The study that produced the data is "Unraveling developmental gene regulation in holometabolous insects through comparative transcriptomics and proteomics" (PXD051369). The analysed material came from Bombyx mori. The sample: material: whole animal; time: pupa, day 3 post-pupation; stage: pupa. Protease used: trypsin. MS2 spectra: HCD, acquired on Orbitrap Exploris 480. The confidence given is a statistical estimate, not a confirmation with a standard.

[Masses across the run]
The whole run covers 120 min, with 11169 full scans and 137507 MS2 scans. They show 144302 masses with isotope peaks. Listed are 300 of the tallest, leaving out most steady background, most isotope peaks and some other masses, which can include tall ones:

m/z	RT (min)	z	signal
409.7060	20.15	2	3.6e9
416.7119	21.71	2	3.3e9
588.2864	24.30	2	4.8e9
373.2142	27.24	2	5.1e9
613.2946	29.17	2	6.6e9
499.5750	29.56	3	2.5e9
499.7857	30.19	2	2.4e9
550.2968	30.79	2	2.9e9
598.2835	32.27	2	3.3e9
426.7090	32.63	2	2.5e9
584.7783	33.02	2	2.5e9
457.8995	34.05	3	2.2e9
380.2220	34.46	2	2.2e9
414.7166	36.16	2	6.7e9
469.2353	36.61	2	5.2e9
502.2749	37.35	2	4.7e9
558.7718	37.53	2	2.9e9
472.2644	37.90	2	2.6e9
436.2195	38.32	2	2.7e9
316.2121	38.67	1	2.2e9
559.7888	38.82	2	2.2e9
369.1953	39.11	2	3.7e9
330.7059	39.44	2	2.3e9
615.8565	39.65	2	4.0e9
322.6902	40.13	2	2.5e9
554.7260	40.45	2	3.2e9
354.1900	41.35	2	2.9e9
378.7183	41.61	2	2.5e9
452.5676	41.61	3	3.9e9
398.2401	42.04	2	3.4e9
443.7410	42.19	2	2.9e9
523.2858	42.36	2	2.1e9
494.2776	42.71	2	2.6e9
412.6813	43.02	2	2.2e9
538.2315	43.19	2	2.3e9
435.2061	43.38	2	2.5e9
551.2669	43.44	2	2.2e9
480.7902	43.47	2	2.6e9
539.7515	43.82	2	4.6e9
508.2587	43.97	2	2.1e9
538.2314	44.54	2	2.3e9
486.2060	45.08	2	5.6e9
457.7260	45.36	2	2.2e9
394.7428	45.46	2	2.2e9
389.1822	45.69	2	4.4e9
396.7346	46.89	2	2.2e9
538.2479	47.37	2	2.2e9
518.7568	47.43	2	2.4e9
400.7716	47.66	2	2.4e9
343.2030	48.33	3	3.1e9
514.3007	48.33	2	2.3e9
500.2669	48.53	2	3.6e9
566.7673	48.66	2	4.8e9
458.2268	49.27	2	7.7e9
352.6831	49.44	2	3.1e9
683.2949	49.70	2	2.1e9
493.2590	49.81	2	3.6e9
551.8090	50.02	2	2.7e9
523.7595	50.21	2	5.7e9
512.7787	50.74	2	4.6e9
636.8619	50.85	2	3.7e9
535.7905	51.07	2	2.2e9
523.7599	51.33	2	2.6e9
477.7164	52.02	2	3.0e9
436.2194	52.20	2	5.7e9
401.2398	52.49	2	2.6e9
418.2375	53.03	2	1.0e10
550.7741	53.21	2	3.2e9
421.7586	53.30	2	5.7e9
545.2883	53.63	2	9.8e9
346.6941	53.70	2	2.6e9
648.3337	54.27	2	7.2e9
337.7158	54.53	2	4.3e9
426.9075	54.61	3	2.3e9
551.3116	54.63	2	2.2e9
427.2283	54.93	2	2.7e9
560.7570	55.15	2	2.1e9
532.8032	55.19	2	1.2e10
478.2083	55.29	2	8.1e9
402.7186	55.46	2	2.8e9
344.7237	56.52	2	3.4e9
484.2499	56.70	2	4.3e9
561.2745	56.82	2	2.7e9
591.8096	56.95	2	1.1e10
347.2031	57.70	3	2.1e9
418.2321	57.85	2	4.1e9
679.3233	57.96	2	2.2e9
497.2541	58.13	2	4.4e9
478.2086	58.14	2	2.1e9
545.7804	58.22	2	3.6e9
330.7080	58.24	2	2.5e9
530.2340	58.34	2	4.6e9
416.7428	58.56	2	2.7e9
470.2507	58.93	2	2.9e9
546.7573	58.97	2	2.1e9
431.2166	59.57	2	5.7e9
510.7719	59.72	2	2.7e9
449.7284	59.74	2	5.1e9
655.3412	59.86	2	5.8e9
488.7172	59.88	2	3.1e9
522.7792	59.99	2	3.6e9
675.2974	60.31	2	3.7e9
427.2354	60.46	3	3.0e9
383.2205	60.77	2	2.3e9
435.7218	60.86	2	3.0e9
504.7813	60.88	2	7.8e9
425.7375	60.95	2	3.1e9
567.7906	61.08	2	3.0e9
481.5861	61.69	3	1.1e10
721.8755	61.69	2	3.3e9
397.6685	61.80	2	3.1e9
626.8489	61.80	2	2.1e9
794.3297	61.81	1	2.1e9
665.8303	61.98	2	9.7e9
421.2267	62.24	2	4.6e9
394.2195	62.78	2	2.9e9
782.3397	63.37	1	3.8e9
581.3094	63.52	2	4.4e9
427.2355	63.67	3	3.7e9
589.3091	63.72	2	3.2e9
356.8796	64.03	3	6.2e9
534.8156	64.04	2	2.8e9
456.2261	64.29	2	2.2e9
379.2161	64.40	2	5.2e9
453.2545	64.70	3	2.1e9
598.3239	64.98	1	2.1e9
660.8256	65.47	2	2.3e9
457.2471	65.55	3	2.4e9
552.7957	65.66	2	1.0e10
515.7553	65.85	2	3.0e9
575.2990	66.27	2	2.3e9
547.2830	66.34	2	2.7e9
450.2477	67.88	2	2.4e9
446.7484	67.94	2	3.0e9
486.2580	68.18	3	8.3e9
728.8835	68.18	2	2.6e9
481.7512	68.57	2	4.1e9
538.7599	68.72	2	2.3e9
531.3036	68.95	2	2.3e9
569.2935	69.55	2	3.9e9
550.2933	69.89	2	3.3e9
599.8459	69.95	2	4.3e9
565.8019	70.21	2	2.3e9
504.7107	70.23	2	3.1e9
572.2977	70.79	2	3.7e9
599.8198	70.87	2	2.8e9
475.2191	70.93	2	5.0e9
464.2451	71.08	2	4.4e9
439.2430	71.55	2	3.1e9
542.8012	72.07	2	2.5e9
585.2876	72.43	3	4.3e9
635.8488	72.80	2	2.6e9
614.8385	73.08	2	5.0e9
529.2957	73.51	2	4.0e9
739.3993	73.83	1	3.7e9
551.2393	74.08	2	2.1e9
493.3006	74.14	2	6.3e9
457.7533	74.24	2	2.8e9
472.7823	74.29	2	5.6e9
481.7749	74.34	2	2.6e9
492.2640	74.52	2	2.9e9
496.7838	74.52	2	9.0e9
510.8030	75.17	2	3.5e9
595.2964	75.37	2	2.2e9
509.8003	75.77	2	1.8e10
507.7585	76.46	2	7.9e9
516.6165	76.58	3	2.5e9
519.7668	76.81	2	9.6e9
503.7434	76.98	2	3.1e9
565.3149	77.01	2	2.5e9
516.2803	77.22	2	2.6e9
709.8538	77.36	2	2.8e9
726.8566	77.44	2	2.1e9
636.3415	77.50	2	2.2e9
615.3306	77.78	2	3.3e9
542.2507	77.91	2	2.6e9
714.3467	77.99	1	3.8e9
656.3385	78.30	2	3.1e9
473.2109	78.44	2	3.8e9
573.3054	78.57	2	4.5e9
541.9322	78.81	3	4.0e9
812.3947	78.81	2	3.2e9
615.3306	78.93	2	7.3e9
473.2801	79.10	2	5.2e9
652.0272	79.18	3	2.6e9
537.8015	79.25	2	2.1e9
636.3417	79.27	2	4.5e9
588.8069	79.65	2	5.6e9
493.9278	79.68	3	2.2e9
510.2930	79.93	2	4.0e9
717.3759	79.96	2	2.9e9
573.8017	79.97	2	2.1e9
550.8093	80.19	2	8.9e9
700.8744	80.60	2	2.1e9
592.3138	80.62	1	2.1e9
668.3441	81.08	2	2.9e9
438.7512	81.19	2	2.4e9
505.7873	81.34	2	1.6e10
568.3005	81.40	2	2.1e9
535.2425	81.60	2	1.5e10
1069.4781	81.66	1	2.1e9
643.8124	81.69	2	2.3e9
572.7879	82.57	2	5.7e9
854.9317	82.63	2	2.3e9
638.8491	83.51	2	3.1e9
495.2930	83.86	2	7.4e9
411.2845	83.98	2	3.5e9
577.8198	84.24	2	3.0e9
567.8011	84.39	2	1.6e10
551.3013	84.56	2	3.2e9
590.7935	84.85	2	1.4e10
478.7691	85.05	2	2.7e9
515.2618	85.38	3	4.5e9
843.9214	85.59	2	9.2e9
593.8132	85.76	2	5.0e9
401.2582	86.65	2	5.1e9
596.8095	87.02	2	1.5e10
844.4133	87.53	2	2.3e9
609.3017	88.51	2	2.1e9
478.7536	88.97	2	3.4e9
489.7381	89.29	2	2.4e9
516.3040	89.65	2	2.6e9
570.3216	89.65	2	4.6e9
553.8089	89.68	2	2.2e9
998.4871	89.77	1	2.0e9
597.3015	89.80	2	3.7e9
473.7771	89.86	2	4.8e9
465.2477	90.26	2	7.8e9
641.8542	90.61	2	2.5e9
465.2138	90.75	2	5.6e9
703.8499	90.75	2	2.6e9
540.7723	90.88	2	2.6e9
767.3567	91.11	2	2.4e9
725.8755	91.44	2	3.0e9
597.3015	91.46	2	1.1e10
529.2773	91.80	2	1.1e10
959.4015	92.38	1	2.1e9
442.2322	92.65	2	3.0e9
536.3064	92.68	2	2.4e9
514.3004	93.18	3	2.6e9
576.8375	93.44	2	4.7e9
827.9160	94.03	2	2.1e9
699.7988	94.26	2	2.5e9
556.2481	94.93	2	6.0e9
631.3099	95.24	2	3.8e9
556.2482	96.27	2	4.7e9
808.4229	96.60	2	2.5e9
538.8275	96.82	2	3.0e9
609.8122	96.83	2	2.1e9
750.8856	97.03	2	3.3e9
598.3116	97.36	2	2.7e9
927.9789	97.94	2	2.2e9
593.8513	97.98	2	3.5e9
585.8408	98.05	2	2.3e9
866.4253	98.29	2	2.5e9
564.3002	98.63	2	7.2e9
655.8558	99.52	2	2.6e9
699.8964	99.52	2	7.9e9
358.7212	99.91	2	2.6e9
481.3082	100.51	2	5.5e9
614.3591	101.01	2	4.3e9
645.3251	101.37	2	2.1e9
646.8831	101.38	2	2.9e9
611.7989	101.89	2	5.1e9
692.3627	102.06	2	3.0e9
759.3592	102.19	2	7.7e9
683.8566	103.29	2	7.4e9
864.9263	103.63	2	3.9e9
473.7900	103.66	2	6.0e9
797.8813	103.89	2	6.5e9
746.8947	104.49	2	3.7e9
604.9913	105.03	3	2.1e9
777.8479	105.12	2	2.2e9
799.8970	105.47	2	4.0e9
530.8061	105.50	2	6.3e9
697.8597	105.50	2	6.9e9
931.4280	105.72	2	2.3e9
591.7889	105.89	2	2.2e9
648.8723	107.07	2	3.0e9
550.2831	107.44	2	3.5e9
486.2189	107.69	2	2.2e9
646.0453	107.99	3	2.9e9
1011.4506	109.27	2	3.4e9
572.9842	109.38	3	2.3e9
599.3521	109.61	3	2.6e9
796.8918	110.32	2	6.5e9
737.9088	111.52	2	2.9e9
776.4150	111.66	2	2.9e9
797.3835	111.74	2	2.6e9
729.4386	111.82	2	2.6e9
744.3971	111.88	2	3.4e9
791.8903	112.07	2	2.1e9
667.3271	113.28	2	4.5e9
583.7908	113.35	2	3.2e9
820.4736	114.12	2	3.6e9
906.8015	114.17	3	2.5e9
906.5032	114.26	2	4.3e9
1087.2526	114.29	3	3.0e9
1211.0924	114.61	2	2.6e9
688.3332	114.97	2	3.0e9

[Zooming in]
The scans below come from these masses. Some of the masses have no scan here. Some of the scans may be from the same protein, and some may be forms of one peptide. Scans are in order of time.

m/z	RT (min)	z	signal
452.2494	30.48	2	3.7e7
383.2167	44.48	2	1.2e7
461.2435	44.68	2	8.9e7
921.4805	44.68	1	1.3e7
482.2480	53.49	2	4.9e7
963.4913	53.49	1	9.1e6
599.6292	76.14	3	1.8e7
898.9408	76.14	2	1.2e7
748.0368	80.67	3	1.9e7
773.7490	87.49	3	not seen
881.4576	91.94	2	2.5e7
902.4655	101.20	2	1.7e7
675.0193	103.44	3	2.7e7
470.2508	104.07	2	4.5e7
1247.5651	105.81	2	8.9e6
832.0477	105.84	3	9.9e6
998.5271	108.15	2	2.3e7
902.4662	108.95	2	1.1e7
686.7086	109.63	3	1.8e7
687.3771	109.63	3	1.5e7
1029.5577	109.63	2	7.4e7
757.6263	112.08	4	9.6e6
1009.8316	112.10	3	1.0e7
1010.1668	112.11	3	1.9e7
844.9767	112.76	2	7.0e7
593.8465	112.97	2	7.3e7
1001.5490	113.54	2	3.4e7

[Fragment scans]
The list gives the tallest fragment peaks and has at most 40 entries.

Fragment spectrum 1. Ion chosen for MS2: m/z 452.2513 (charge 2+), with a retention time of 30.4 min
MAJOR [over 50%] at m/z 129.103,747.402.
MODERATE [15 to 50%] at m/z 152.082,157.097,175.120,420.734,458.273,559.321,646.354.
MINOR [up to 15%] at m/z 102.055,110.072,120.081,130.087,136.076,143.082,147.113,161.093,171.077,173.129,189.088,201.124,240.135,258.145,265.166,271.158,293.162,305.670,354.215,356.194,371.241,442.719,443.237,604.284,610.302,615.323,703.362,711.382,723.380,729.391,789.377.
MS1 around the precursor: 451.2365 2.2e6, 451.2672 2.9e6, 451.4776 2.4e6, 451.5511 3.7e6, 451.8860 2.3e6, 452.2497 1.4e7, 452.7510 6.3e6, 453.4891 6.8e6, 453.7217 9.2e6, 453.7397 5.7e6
Rank 1: GVTSTSPVR [very strong, 99%]
Assignments: a2 129.103 | b2 157.097 | internal TS-CO 161.093 | internal TS-H2O 171.077 | internal VT-CO 173.129 | y1 175.120 | internal TS 189.088 | internal VT 201.124 | b3-H2O 240.135 | b3 258.145 | y5-H2O++ 271.158 | y3-NH3 354.215 | y3 371.241 | y4 458.273 | y5 559.321 | y6 646.354 | y7 747.402

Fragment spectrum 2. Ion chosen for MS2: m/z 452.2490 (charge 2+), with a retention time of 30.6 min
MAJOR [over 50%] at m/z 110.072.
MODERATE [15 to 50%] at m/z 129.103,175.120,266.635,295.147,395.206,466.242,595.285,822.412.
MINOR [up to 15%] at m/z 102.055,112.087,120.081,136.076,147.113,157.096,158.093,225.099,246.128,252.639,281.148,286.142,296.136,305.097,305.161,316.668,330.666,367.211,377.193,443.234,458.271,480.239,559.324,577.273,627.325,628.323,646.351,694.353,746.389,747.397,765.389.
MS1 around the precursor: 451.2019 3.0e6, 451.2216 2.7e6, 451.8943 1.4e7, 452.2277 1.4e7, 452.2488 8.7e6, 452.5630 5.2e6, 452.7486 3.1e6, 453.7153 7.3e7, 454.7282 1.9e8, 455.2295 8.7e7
Same precursor as scan 1 and at about the same time. The peaks in common include scan 1's b2, y1, y4, y5, y6 and y7.
Rank 1: GVTSTSPVR [very strong, 99%]
Assignments: imm. R-NH3 112.087 | a2 129.103 | b2 157.096 | y1-NH3 158.093 | y1 175.120 | y4 458.271 | y5 559.324 | y6 646.351 | y7 747.397
Further peaks fit a co-eluting peptide: HSAVHGAVESGFR, 3+, precursor 451.89. Ions: b2 225.099 | b3 296.136 | b4 395.206 | y4 466.242 | y5 595.285 | y6 694.353 | y7 765.389 | y8 822.412

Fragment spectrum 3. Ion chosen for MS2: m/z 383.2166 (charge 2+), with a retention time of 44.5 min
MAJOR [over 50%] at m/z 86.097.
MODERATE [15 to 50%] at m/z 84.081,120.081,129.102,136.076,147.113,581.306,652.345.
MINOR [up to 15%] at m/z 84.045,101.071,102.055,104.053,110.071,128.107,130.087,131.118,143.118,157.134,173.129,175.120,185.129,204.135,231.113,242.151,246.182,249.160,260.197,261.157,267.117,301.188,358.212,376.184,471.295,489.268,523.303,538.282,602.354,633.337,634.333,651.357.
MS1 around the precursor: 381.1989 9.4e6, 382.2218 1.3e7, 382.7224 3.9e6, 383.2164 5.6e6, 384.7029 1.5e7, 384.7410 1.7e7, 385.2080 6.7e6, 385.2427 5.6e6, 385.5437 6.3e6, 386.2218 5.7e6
Rank 1: IAGFTTR [strong, 90%]
Assignments: imm. L/I 86.097 | imm. F 120.081 | a2 157.134 | y1 175.120 | b2 185.129 | b3 242.151 | y5 581.306 | y6-H2O 634.333 | y6 652.345

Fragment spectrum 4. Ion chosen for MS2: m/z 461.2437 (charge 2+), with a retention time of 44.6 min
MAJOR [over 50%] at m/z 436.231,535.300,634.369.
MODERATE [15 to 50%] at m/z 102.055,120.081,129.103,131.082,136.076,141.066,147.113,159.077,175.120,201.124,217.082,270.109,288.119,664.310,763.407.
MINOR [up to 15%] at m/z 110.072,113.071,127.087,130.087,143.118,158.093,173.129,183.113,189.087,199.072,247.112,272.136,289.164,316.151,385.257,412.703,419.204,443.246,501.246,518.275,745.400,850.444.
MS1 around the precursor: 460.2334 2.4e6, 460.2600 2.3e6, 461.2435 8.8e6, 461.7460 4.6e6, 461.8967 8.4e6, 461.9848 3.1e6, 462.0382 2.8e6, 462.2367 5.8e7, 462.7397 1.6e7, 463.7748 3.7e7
Rank 1: ASEVVFNR [very strong, 99%]
Assignments: imm. E 102.055 | imm. F 120.081 | a2 131.082 | b2-H2O 141.066 | y1-NH3 158.093 | b2 159.077 | y1 175.120 | internal SE-CO 189.087 | internal SE-H2O 199.072 | internal SE 217.082 | b3-H2O 270.109 | y2-NH3 272.136 | b3 288.119 | y2 289.164 | internal SEV 316.151 | y3-NH3 419.204 | y3 436.231 | y4-NH3 518.275 | y4 535.300 | y5 634.369 | y6-H2O 745.400 | y6 763.407 | y7 850.444

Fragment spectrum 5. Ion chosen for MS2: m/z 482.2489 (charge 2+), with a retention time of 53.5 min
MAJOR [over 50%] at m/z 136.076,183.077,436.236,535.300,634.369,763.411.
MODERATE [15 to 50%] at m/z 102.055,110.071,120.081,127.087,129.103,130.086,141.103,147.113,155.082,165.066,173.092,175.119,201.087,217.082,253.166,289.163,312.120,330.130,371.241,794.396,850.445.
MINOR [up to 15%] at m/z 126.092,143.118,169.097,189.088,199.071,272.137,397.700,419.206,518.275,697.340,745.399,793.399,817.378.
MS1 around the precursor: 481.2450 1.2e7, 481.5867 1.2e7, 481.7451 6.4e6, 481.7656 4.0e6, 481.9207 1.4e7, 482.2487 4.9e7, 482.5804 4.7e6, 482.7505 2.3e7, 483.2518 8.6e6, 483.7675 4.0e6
Relative to scan 4, this peptide measures about 42.01 Da heavier. The peaks in common include scan 4's y1, y2, y3, y4, y5, y6 and y7. Shifted by that mass: scan 4's b2 to 201.087, b3 to 330.130.
Rank 1: (ac)-ASEVVFNR [strong, 90%]
Assignments: imm. E 102.055 | imm. F 120.081 | a2 173.092 | y1 175.119 | b2-H2O 183.077 | internal SE-CO 189.088 | internal SE-H2O 199.071 | b2 201.087 | internal SE 217.082 | y2-NH3 272.137 | y2 289.163 | b3-H2O 312.120 | b3 330.130 | y3-NH3 419.206 | y3 436.236 | y4-NH3 518.275 | y4 535.300 | y5 634.369 | y6-H2O 745.399 | y6 763.411 | y7 850.445

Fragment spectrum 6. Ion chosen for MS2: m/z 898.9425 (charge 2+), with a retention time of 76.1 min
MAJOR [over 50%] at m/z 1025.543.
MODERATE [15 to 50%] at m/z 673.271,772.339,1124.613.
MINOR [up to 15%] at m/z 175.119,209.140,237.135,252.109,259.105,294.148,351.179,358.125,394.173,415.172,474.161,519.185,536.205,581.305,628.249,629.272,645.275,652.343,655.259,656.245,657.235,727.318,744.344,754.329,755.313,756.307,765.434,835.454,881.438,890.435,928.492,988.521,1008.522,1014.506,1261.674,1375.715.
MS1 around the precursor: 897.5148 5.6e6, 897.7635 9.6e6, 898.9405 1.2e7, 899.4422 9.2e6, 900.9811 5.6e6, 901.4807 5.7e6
Compared with scan 3, this peptide measures about 1031.45 Da heavier. The peaks in common include scan 3's y1, y5 and y6.
Rank 1: SGNYNHVPYIAGFTTR [very strong, 99%]
Assignments: y1 175.119 | internal HV-CO 209.140 | internal HV 237.135 | internal NH 252.109 | b3 259.105 | internal NHV 351.179 | internal YNH 415.172 | b5-NH3 519.185 | y5 581.305 | a6 645.275 | y6 652.343 | b6-H2O 655.259 | b6-NH3 656.245 | b6 673.271 | a7 744.344 | b7-H2O 754.329 | b7-NH3 755.313 | y7 765.434 | b7 772.339 | p-NH3++ 890.435 | y8 928.492 | y9-NH3 1008.522 | y9 1025.543 | y10 1124.613 | y11 1261.674 | y12 1375.715

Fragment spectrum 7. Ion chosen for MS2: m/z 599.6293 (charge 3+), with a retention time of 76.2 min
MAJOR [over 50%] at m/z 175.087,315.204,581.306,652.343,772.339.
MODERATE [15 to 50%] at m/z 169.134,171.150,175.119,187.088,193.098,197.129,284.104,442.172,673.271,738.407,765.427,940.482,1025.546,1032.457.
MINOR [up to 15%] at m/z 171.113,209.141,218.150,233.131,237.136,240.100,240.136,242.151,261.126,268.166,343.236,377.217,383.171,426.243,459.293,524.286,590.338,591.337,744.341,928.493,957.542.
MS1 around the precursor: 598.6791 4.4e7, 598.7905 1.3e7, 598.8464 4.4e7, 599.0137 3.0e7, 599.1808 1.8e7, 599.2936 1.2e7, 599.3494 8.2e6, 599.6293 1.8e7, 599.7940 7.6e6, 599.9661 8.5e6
Same neutral mass as scan 6, in a different charge state and at about the same time. Shared peaks include scan 6's b6, b7, y1, y5, y6, y7, y8 and y9.
Rank 1: SGNYNHVPYIAGFTTR [very strong, 99%]
Assignments: internal VP-CO 169.134 | y1 175.119 | internal VP 197.129 | internal HV-CO 209.141 | internal PY-CO 233.131 | internal HV 237.136 | internal IAG 242.151 | internal PY 261.126 | y3 377.217 | y4 524.286 | y5 581.306 | y6 652.343 | b6 673.271 | a7 744.341 | y7 765.427 | b7 772.339 | y8 928.493 | y9 1025.546 | b9 1032.457

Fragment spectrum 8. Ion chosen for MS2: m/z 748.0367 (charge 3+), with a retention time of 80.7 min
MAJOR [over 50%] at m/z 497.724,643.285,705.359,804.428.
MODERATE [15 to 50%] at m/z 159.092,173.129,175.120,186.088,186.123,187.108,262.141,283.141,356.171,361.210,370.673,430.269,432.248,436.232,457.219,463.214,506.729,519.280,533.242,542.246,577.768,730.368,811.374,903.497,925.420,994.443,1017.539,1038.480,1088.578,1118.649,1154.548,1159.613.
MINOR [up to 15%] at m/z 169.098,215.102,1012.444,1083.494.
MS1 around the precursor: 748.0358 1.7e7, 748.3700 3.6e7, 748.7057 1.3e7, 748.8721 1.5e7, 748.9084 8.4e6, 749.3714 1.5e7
Rank 1: FAHTGEPANSAAANVVWSAVDK [very strong, 99%]
Assignments: imm. W 159.092 | internal PA 169.098 | internal AN 186.088 | internal VD-CO 187.108 | internal VD 215.102 | y2 262.141 | internal PAN 283.141 | b3 356.171 | y3 361.210 | b7++ 370.673 | y4 432.248 | b4 457.219 | b9++ 463.214 | b10-H2O++ 497.724 | b10++ 506.729 | y5 519.280 | b11-H2O++ 533.242 | b11++ 542.246 | b12++ 577.768 | b6 643.285 | y6 705.359 | y7 804.428 | b8 811.374 | y8 903.497 | b9 925.420 | b10-H2O 994.443 | b10 1012.444 | y9 1017.539 | b11 1083.494 | y10 1088.578 | y11 1159.613

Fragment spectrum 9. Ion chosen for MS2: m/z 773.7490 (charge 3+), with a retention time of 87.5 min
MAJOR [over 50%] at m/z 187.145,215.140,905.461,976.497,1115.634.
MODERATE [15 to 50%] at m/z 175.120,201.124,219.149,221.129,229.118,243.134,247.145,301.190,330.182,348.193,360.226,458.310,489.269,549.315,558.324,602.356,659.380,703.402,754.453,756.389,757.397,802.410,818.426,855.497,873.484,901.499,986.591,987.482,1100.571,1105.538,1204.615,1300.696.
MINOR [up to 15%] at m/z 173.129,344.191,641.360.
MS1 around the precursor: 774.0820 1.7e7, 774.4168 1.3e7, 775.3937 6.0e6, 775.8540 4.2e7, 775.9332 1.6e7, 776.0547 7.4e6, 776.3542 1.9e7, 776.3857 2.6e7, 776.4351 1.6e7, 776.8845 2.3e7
Rank 1: TLTGK(cam)TITLEVEASDTIENVK [moderate, 65%]
Assignments: a2 187.145 | internal EV-CO 201.124 | b2 215.140 | internal EV 229.118 | internal LE 243.134 | internal TGK(cam) 344.191 | y3 360.226 | y4 489.269 | b10-H2O++ 549.315 | b5 558.324 | y5 602.356 | b6-H2O 641.360 | b6 659.380 | y6 703.402 | b7-H2O 754.453 | y7 818.426 | b8-H2O 855.497 | y8 905.461 | y9 976.497 | b9 986.591 | y10 1105.538 | b10 1115.634 | y11 1204.615

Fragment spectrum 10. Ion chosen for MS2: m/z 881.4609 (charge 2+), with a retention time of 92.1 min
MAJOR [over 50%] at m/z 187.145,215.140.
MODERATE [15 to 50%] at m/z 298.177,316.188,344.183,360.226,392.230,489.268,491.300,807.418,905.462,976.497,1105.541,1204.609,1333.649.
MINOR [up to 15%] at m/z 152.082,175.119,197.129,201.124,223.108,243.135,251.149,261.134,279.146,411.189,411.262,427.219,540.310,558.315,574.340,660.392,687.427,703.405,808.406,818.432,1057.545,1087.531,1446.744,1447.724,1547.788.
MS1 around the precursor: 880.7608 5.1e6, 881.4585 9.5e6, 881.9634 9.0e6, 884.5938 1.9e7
Rank 1: TITLEVEASDTIENVK [very strong, 99%]
Assignments: a2 187.145 | b2-H2O 197.129 | b2 215.140 | internal LE 243.135 | b3-H2O 298.177 | b3 316.188 | internal TLE 344.183 | y3 360.226 | b4-H2O 411.262 | y4 489.268 | b5-H2O 540.310 | b5 558.315 | y6 703.405 | y7 818.432 | y8 905.462 | y9 976.497 | y10-H2O 1087.531 | y10 1105.541 | y11 1204.609 | y12 1333.649 | y13 1446.744 | y14 1547.788

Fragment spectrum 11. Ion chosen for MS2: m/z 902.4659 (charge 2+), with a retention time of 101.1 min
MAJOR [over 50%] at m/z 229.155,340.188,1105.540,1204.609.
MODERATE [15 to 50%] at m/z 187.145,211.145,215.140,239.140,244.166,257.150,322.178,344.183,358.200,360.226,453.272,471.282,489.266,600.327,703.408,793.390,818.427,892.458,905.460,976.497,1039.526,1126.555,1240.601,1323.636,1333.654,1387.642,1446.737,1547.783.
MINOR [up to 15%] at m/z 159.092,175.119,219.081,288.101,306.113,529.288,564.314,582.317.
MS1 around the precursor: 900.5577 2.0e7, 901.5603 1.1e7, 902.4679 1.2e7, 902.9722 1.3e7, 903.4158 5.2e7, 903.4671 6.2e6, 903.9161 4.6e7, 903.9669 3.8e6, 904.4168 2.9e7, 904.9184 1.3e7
Compared with scan 10, this peptide measures about 42.01 Da heavier. Shared peaks include scan 10's y7, y8, y9, y10, y11, y12, y13 and y14. Shifted by that mass: that scan's b2 to 257.150, b3 to 358.200, b5 to 600.327.
Rank 1: (ac)-TITLEVEASDTIENVK [moderate, 80%]
Assignments: internal IT-CO 187.145 | internal IT 215.140 | a2 229.155 | b2-H2O 239.140 | b2 257.150 | b3-H2O 340.188 | internal TLE 344.183 | b3 358.200 | y3 360.226 | b4-H2O 453.272 | b4 471.282 | y4 489.266 | b5-H2O 582.317 | b5 600.327 | y7 818.427 | y8 905.460 | y9 976.497 | y10 1105.540 | y11 1204.609 | y12 1333.654 | y13 1446.737 | y14 1547.783

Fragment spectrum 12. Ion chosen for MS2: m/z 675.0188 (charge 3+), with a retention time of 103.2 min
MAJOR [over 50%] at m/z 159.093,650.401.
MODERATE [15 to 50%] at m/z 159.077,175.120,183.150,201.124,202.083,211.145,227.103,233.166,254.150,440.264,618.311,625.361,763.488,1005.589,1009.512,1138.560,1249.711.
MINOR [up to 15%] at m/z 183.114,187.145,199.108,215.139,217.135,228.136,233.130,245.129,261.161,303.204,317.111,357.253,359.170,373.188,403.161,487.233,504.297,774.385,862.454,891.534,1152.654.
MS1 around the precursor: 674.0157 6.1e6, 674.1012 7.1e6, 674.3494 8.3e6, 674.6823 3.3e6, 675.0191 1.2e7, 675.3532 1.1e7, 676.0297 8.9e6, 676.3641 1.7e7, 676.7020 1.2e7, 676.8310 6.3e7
Rank 1: GTLNSDWPFNQIPLHGVK [very strong, 99%]
Assignments: b2 159.077 | imm. W 159.093 | internal IP-CO 183.150 | internal TL-CO 187.145 | internal NS 202.083 | internal IP 211.145 | internal TL 215.139 | internal PF-CO 217.135 | internal LN 228.136 | internal PF 245.129 | b3-H2O 254.150 | y3 303.204 | internal NSD 317.111 | internal PFN 359.170 | y4 440.264 | internal PFNQ 487.233 | internal PLHGV 504.297 | y11++ 625.361 | y6 650.401 | y7 763.488 | y9 1005.589 | y10 1152.654 | y11 1249.711

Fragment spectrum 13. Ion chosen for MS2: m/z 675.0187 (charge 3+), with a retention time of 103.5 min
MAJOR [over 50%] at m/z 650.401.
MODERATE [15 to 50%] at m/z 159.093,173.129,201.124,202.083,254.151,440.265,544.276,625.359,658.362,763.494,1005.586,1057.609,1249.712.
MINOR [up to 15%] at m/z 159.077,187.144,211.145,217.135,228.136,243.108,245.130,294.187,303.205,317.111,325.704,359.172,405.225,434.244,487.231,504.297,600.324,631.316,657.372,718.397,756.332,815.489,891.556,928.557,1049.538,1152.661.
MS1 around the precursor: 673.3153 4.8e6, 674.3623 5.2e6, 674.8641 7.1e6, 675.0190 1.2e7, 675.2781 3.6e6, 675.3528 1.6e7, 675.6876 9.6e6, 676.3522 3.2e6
Same precursor as scan 12 and at about the same time. Recurring here: scan 12's y3, y4, y6, y7, y9, y10, y11 and y11++.
Rank 1: GTLNSDWPFNQIPLHGVK [very strong, 99%]
Assignments: b2 159.077 | imm. W 159.093 | internal NS 202.083 | internal IP 211.145 | internal PF-CO 217.135 | internal LN 228.136 | internal NQ 243.108 | internal PF 245.130 | b3-H2O 254.151 | y3 303.205 | internal NSD 317.111 | y6++ 325.704 | internal PFN 359.172 | internal PLHG 405.225 | y4 440.265 | internal PFNQ 487.231 | internal PLHGV 504.297 | y11++ 625.359 | y6 650.401 | y12++ 718.397 | b7-H2O 756.332 | y7 763.494 | y8 891.556 | y9 1005.586 | y10 1152.661 | y11 1249.712

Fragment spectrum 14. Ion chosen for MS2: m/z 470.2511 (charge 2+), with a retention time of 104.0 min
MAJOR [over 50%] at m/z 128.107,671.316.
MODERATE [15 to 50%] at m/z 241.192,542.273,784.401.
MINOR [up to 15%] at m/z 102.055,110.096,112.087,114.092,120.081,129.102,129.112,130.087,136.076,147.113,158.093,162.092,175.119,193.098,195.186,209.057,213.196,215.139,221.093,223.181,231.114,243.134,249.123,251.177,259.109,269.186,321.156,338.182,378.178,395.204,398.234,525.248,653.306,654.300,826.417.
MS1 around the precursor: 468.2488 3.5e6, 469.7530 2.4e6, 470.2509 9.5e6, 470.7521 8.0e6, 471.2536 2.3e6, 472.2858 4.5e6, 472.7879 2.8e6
Rank 1: (ac)-LLEFGYR [strong, 85%]
Assignments: imm. E 102.055 | imm. R-NH3 112.087 | imm. F 120.081 | a1 128.107 | imm. R 129.112 | imm. Y 136.076 | y1-NH3 158.093 | y1 175.119 | internal GY-CO 193.098 | internal LE-CO 215.139 | internal GY 221.093 | a2 241.192 | internal LE 243.134 | b2-H2O 251.177 | b2 269.186 | y2-NH3 321.156 | y2 338.182 | y3-NH3 378.178 | y3 395.204 | y4-NH3 525.248 | y4 542.273 | y5-H2O 653.306 | y5 671.316 | y6 784.401

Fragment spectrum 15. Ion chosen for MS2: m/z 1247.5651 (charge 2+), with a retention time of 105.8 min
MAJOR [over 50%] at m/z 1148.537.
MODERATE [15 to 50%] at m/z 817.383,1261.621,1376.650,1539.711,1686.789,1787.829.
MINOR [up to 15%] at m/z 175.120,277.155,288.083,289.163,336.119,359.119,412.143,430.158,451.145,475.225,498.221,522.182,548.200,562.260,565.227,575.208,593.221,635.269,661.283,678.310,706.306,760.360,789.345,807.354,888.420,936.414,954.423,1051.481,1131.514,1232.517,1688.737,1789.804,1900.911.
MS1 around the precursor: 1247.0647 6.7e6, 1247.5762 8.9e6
Rank 1: AADGDYLTFYDIPYAGPTSGENR selected as M+1 [very strong, 99%]
Assignments: y1 175.120 | internal YL 277.155 | internal DGD 288.083 | y2 289.163 | internal GDY 336.119 | internal ADGD 359.119 | b5-H2O 412.143 | b5 430.158 | internal DGDY 451.145 | y4 475.225 | y5 562.260 | a6 565.227 | b6-H2O 575.208 | b6 593.221 | a7 678.310 | b7 706.306 | y7 760.360 | b8-H2O 789.345 | b8 807.354 | y8 817.383 | y9 888.420 | b9-H2O 936.414 | b9 954.423 | y10 1051.481 | y11-NH3 1131.514 | y11 1148.537 | b11 1232.517 | y12 1261.621 | y13 1376.650 | y14 1539.711 | y15 1686.789 | y16 1787.829 | y17 1900.911

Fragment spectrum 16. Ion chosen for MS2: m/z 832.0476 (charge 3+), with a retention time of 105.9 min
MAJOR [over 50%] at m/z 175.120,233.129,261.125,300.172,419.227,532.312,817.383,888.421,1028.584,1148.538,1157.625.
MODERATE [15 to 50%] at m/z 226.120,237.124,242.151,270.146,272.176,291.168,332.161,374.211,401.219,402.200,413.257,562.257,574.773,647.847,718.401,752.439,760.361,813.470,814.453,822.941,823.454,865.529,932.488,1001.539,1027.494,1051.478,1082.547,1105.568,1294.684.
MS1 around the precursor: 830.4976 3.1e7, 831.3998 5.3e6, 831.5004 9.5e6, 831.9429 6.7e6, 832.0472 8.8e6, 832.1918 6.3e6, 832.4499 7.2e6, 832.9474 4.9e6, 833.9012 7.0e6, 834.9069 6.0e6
Rank 1: AADGDYLTFYDIPYAGPTSGENR selected as M+1 [strong, 90%]
Assignments: y1 175.120 | internal AGP 226.120 | y6++ 332.161 | internal IPY 374.211 | y5 562.257 | y11++ 574.773 | y7 760.361 | y8 817.383 | y9 888.421 | y10 1051.478 | y11 1148.538

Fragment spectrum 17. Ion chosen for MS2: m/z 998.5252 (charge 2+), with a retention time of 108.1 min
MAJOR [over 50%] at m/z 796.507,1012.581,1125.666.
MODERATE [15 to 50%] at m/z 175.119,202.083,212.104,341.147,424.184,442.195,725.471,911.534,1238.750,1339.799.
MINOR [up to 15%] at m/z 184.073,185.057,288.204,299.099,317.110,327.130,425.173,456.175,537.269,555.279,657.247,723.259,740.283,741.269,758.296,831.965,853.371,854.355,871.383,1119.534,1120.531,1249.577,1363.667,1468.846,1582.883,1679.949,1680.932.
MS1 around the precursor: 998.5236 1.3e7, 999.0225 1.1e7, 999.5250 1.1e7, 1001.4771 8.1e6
Rank 1: NSDPNETIITDAPLNILR [very strong, 99%]
Assignments: y1 175.119 | b2-H2O 184.073 | b2-NH3 185.057 | b2 202.083 | internal PN 212.104 | y2 288.204 | b3-H2O 299.099 | b3 317.110 | internal DPN 327.130 | internal PNE 341.147 | internal PNET 442.195 | internal DPNE 456.175 | internal PNETI 555.279 | b6 657.247 | y6 725.471 | b7-H2O 740.283 | b7-NH3 741.269 | b7 758.296 | y7 796.507 | y15-NH3++ 831.965 | b8-H2O 853.371 | b8-NH3 854.355 | b8 871.383 | y8 911.534 | y9 1012.581 | y10 1125.666 | y11 1238.750 | y12 1339.799 | y13 1468.846 | y14 1582.883 | y15 1679.949

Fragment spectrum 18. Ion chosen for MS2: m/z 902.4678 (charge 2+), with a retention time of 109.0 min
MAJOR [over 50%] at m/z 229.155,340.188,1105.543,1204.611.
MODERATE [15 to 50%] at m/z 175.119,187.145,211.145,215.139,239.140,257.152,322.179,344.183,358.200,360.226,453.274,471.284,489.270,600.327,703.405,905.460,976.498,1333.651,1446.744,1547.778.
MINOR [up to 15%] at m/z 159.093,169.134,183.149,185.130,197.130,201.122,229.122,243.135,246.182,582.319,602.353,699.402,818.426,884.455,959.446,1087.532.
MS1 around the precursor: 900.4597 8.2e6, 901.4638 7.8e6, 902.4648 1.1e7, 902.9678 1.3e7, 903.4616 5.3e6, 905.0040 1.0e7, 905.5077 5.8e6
Compared with scan 10, this peptide measures about 42.01 Da heavier. Recurring here: that scan's y7, y8, y9, y10, y11, y12, y13 and y14. Shifted by that mass: scan 10's b2 to 257.152, b3 to 358.200, b5 to 600.327.
Rank 1: (ac)-TITLEVEASDTIENVK [strong, 85%]
Assignments: internal IT-CO 187.145 | internal IT-H2O 197.130 | internal EV-CO 201.122 | internal IT 215.139 | internal EV 229.122 | a2 229.155 | b2-H2O 239.140 | internal LE 243.135 | y2 246.182 | b2 257.152 | b3-H2O 340.188 | internal TLE 344.183 | b3 358.200 | y3 360.226 | b4-H2O 453.274 | b4 471.284 | y4 489.270 | b5-H2O 582.319 | b5 600.327 | y5 602.353 | b6 699.402 | y6 703.405 | y7 818.426 | y8 905.460 | y9 976.498 | y10-H2O 1087.532 | y10 1105.543 | y11 1204.611 | y12 1333.651 | y13 1446.744 | y14 1547.778

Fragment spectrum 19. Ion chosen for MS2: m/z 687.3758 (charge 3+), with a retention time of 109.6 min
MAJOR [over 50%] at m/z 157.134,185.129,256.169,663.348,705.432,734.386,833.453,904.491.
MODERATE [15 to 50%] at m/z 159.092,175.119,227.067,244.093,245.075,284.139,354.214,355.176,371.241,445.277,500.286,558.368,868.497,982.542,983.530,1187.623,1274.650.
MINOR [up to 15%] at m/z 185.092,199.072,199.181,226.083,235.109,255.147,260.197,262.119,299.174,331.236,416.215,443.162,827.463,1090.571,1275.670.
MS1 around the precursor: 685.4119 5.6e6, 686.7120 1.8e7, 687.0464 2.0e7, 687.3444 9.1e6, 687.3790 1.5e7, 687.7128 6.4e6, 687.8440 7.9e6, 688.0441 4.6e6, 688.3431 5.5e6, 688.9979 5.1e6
Rank 1: AIALSGSALSPWAVAYEPVR selected as M+2 [very strong, 99%]
Assignments: a2 157.134 | imm. W 159.092 | y1 175.119 | internal SP 185.092 | b2 185.129 | internal AY 235.109 | b3 256.169 | internal PW 284.139 | y3-NH3 354.214 | internal PWA 355.176 | y3 371.241 | y4 500.286 | y5 663.348 | y6 734.386 | y7 833.453 | y8 904.491 | y9 1090.571 | y10 1187.623 | y11 1274.650

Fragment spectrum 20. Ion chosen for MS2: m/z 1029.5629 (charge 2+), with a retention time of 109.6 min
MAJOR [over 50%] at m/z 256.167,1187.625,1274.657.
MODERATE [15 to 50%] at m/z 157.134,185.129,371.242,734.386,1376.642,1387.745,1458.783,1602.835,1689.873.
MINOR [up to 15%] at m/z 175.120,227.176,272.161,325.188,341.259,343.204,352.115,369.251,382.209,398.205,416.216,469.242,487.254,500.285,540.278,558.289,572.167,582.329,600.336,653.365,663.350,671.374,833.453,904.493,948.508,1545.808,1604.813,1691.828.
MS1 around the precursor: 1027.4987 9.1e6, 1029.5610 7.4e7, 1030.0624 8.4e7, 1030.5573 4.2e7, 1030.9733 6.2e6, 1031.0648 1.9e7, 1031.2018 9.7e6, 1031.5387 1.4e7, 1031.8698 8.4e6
Rank 1: AIALSGSALSPWAVAYEPVR [strong, 90%]
Assignments: a2 157.134 | y1 175.120 | b2 185.129 | b3 256.167 | internal ALS 272.161 | a4 341.259 | b4 369.251 | y3 371.242 | y4 500.285 | b7-H2O 582.329 | b7 600.336 | b8-H2O 653.365 | y5 663.350 | b8 671.374 | y6 734.386 | y7 833.453 | y8 904.493 | y10 1187.625 | y11 1274.657 | y12 1387.745 | y13 1458.783 | y14 1545.808 | y15 1602.835 | y16 1689.873

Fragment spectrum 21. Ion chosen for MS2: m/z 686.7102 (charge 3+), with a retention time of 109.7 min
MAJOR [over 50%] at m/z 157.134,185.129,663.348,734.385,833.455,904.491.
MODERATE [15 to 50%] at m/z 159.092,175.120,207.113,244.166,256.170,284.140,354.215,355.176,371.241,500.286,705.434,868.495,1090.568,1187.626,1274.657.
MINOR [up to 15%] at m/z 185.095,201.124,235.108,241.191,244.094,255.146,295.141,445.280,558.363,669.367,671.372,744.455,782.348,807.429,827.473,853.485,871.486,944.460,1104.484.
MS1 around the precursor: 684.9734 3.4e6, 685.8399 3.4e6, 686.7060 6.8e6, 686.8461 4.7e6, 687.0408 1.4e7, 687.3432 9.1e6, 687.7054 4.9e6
The same neutral mass as scan 20, in a different charge state and at about the same time. Recurring here: scan 20's y3, y4, y5, y6, y7, y8, y10 and y11.
Rank 1: AIALSGSALSPWAVAYEPVR [strong, 90%]
Assignments: a2 157.134 | imm. W 159.092 | y1 175.120 | internal SP 185.095 | b2 185.129 | internal LS 201.124 | internal AY-CO 207.113 | internal AY 235.108 | internal PW 284.140 | y3-NH3 354.215 | internal PWA 355.176 | y3 371.241 | y4 500.286 | y5 663.348 | b8 671.372 | y6 734.385 | y7 833.455 | b10-H2O 853.485 | b10 871.486 | y8 904.491 | y9 1090.568 | y10 1187.626 | y11 1274.657

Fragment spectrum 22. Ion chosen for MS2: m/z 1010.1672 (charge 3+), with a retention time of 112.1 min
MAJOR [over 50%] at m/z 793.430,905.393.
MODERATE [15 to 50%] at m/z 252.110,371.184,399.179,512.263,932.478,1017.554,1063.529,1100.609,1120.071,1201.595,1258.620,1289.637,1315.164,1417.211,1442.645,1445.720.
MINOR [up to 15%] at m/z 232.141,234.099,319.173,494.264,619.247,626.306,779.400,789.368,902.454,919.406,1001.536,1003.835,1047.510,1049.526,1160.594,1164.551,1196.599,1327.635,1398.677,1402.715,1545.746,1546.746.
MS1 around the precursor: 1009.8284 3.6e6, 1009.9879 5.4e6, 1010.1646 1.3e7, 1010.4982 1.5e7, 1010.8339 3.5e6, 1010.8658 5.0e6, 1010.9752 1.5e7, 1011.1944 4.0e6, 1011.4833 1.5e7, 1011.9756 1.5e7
Rank 1: HGGFLNYLFDYDLRPSDVQAMNSLVR selected as M+1 [very strong, 99%]
Assignments: b3-H2O 234.099 | b3 252.110 | a4 371.184 | b4 399.179 | b5 512.263 | b6 626.306 | b7 789.368 | y14++ 793.430 | b8 902.454 | y16++ 932.478 | p-H2O+++ 1003.835 | y9 1017.554 | b9 1049.526 | y18++ 1063.529 | y19++ 1120.071 | b10 1164.551 | y20++ 1201.595 | y21++ 1258.620 | y22++ 1315.164 | y24++ 1417.211 | b12 1442.645 | y25++ 1445.720

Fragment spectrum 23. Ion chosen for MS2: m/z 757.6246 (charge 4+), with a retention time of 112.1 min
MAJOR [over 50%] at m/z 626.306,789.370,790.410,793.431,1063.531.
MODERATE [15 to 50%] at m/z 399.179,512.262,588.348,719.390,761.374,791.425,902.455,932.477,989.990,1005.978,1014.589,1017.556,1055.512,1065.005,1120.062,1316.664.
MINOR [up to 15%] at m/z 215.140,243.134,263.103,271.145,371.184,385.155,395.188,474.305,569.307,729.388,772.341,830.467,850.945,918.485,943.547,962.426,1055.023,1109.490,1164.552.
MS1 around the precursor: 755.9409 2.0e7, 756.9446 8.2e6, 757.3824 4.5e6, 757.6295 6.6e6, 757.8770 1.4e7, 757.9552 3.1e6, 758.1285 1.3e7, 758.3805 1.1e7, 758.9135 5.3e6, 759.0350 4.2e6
Rank 1: HGGFLNYLFDYDLRPSDVQAMNSLVR [very strong, 99%]
Assignments: internal FD 263.103 | a4 371.184 | b7++ 395.188 | b4 399.179 | y4 474.305 | b5 512.262 | y5 588.348 | b6 626.306 | y6 719.390 | a7 761.374 | b7-NH3 772.341 | b7 789.370 | y14++ 793.431 | y15++ 850.945 | b8 902.455 | y8 918.485 | y16++ 932.477 | y17++ 989.990 | b17++ 1005.978 | y9 1017.556 | b18++ 1055.512 | y18++ 1063.531 | y19++ 1120.062 | b10 1164.552 | y12 1316.664

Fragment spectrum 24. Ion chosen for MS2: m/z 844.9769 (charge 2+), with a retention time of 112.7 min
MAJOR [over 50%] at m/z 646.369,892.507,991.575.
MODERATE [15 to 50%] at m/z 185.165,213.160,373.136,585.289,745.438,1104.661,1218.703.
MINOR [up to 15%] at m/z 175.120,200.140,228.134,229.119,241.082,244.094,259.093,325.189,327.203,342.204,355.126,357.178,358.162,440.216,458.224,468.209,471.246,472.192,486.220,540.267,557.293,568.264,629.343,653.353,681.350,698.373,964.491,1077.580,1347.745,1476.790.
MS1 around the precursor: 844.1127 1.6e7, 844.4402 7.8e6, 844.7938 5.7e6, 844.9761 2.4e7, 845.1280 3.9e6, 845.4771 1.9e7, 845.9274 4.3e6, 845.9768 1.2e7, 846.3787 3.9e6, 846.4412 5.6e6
Rank 1: IVEENIVFVPLNFR [very strong, 99%]
Assignments: y1 175.120 | a2 185.165 | internal NI-CO 200.140 | b2 213.160 | internal NI 228.134 | internal VE 229.119 | internal EE-H2O 241.082 | internal EN 244.094 | internal EE 259.093 | internal PLN 325.189 | internal NIV 327.203 | b3 342.204 | internal EEN-H2O 355.126 | internal ENI 357.178 | internal VEE 358.162 | internal EEN 373.136 | b4 471.246 | internal EENI 486.220 | a5 557.293 | b5-NH3 568.264 | b5 585.289 | y5-NH3 629.343 | y5 646.369 | b6-NH3 681.350 | b6 698.373 | y6 745.438 | y7 892.507 | y8 991.575 | y9 1104.661 | y10 1218.703 | y11 1347.745 | y12 1476.790

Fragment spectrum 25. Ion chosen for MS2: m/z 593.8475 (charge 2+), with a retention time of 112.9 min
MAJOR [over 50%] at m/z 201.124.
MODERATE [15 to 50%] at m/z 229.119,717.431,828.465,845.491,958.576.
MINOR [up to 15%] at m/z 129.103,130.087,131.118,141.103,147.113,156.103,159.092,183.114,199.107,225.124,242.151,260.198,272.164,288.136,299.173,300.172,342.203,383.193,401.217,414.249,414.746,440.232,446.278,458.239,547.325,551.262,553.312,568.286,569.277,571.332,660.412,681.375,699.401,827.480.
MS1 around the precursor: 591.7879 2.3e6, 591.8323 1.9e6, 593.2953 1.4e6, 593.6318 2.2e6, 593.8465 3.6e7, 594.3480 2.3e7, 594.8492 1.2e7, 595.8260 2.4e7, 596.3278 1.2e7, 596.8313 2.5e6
Rank 1: DILQGLTWLK [very strong, 99%]
Assignments: y1-H2O 129.103 | y1-NH3 130.087 | y1 147.113 | imm. W 159.092 | a2 201.124 | b2 229.119 | internal LQ 242.151 | y2 260.198 | internal GLT 272.164 | internal TW 288.136 | internal LQG 299.173 | internal WL 300.172 | b3 342.203 | internal LTW 401.217 | y3 446.278 | internal GLTW 458.239 | y4 547.325 | y5 660.412 | y6 717.431 | y7-H2O 827.480 | y7-NH3 828.465 | y7 845.491 | y8 958.576

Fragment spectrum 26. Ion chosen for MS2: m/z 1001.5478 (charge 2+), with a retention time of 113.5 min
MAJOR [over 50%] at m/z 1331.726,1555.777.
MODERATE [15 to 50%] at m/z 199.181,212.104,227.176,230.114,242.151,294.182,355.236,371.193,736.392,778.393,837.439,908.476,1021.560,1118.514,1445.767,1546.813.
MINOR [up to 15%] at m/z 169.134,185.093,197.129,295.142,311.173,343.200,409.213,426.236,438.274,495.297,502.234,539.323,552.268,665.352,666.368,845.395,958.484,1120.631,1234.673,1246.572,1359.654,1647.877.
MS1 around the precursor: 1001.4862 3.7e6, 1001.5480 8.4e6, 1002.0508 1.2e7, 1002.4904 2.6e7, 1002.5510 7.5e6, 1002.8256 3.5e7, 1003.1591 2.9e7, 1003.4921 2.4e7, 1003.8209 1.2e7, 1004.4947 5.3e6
Rank 1: LLQTTNPNVLATALEEFK [very strong, 99%]
Assignments: a2 199.181 | internal NP 212.104 | b2 227.176 | internal QT 230.114 | internal LQ 242.151 | y2 294.182 | internal PNV 311.173 | internal LQT 343.200 | b3 355.236 | b4-H2O 438.274 | internal PNVLA 495.297 | b5-H2O 539.323 | y4 552.268 | y5 665.352 | y12++ 666.368 | y6 736.392 | y7 837.439 | y8 908.476 | y9 1021.560 | y10 1120.631 | y11 1234.673 | y12 1331.726 | y13 1445.767 | y14 1546.813 | y15 1647.877

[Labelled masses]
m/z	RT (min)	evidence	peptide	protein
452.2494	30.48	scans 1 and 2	GVTSTSPVR	Carboxylesterase ae27 (H9IX58)
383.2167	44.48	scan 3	IAGFTTR	Carboxylesterase ae27 (H9IX58)
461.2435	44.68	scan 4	ASEVVFNR	Carboxylesterase ae27 (H9IX58)
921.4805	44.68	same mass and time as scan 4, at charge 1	ASEVVFNR	Carboxylesterase ae27 (H9IX58)
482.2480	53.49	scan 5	(ac)-ASEVVFNR	Carboxylesterase ae27 (H9IX58)
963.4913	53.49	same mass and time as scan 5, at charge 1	(ac)-ASEVVFNR	Carboxylesterase ae27 (H9IX58)
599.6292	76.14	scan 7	SGNYNHVPYIAGFTTR	Carboxylesterase ae27 (H9IX58)
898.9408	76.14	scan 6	SGNYNHVPYIAGFTTR	Carboxylesterase ae27 (H9IX58)
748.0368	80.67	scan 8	FAHTGEPANSAAANVVWSAVDK	Carboxylesterase ae27 (H9IX58)
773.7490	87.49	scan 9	TLTGK(cam)TITLEVEASDTIENVK (uncertain)	UBI3, if the peptide is right
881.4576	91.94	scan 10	TITLEVEASDTIENVK	UBI3
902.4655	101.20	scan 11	(ac)-TITLEVEASDTIENVK (uncertain)	UBI3, if the peptide is right
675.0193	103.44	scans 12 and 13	GTLNSDWPFNQIPLHGVK	Carboxylesterase ae27 (H9IX58)
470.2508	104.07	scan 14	(ac)-LLEFGYR	Carboxylesterase ae27 (H9IX58)
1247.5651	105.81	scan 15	AADGDYLTFYDIPYAGPTSGENR selected as M+1	Carboxylesterase ae27 (H9IX58)
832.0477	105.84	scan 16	AADGDYLTFYDIPYAGPTSGENR selected as M+1	Carboxylesterase ae27 (H9IX58)
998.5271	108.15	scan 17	NSDPNETIITDAPLNILR	Carboxylesterase ae27 (H9IX58)
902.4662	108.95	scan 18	(ac)-TITLEVEASDTIENVK	UBI3
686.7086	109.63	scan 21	AIALSGSALSPWAVAYEPVR	Carboxylesterase ae27 (H9IX58)
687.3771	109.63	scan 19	AIALSGSALSPWAVAYEPVR selected as M+2	Carboxylesterase ae27 (H9IX58)
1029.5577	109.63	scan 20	AIALSGSALSPWAVAYEPVR	Carboxylesterase ae27 (H9IX58)
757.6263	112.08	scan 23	HGGFLNYLFDYDLRPSDVQAMNSLVR	Carboxylesterase ae27 (H9IX58)
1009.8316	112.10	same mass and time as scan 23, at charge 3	HGGFLNYLFDYDLRPSDVQAMNSLVR	Carboxylesterase ae27 (H9IX58)
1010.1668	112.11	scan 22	HGGFLNYLFDYDLRPSDVQAMNSLVR selected as M+1	Carboxylesterase ae27 (H9IX58)
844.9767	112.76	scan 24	IVEENIVFVPLNFR	Carboxylesterase ae27 (H9IX58)
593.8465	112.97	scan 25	DILQGLTWLK	Carboxylesterase ae27 (H9IX58)
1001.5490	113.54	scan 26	LLQTTNPNVLATALEEFK	Carboxylesterase ae27 (H9IX58)

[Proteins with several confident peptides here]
- Scans 1, 2, 3, 4, 5, 6, 7, 8, 12, 13, 14, 15, 16, 17, 19, 20, 21, 22, 23, 24, 25 and 26: 14 peptides of Carboxylesterase ae27 (101742710, H9IX58). These scans cover residues 32-54, 129-142, 164-173, 214-233, 255-272, 288-321, 327-334, 402-461 and 466-487 of its 559 residues.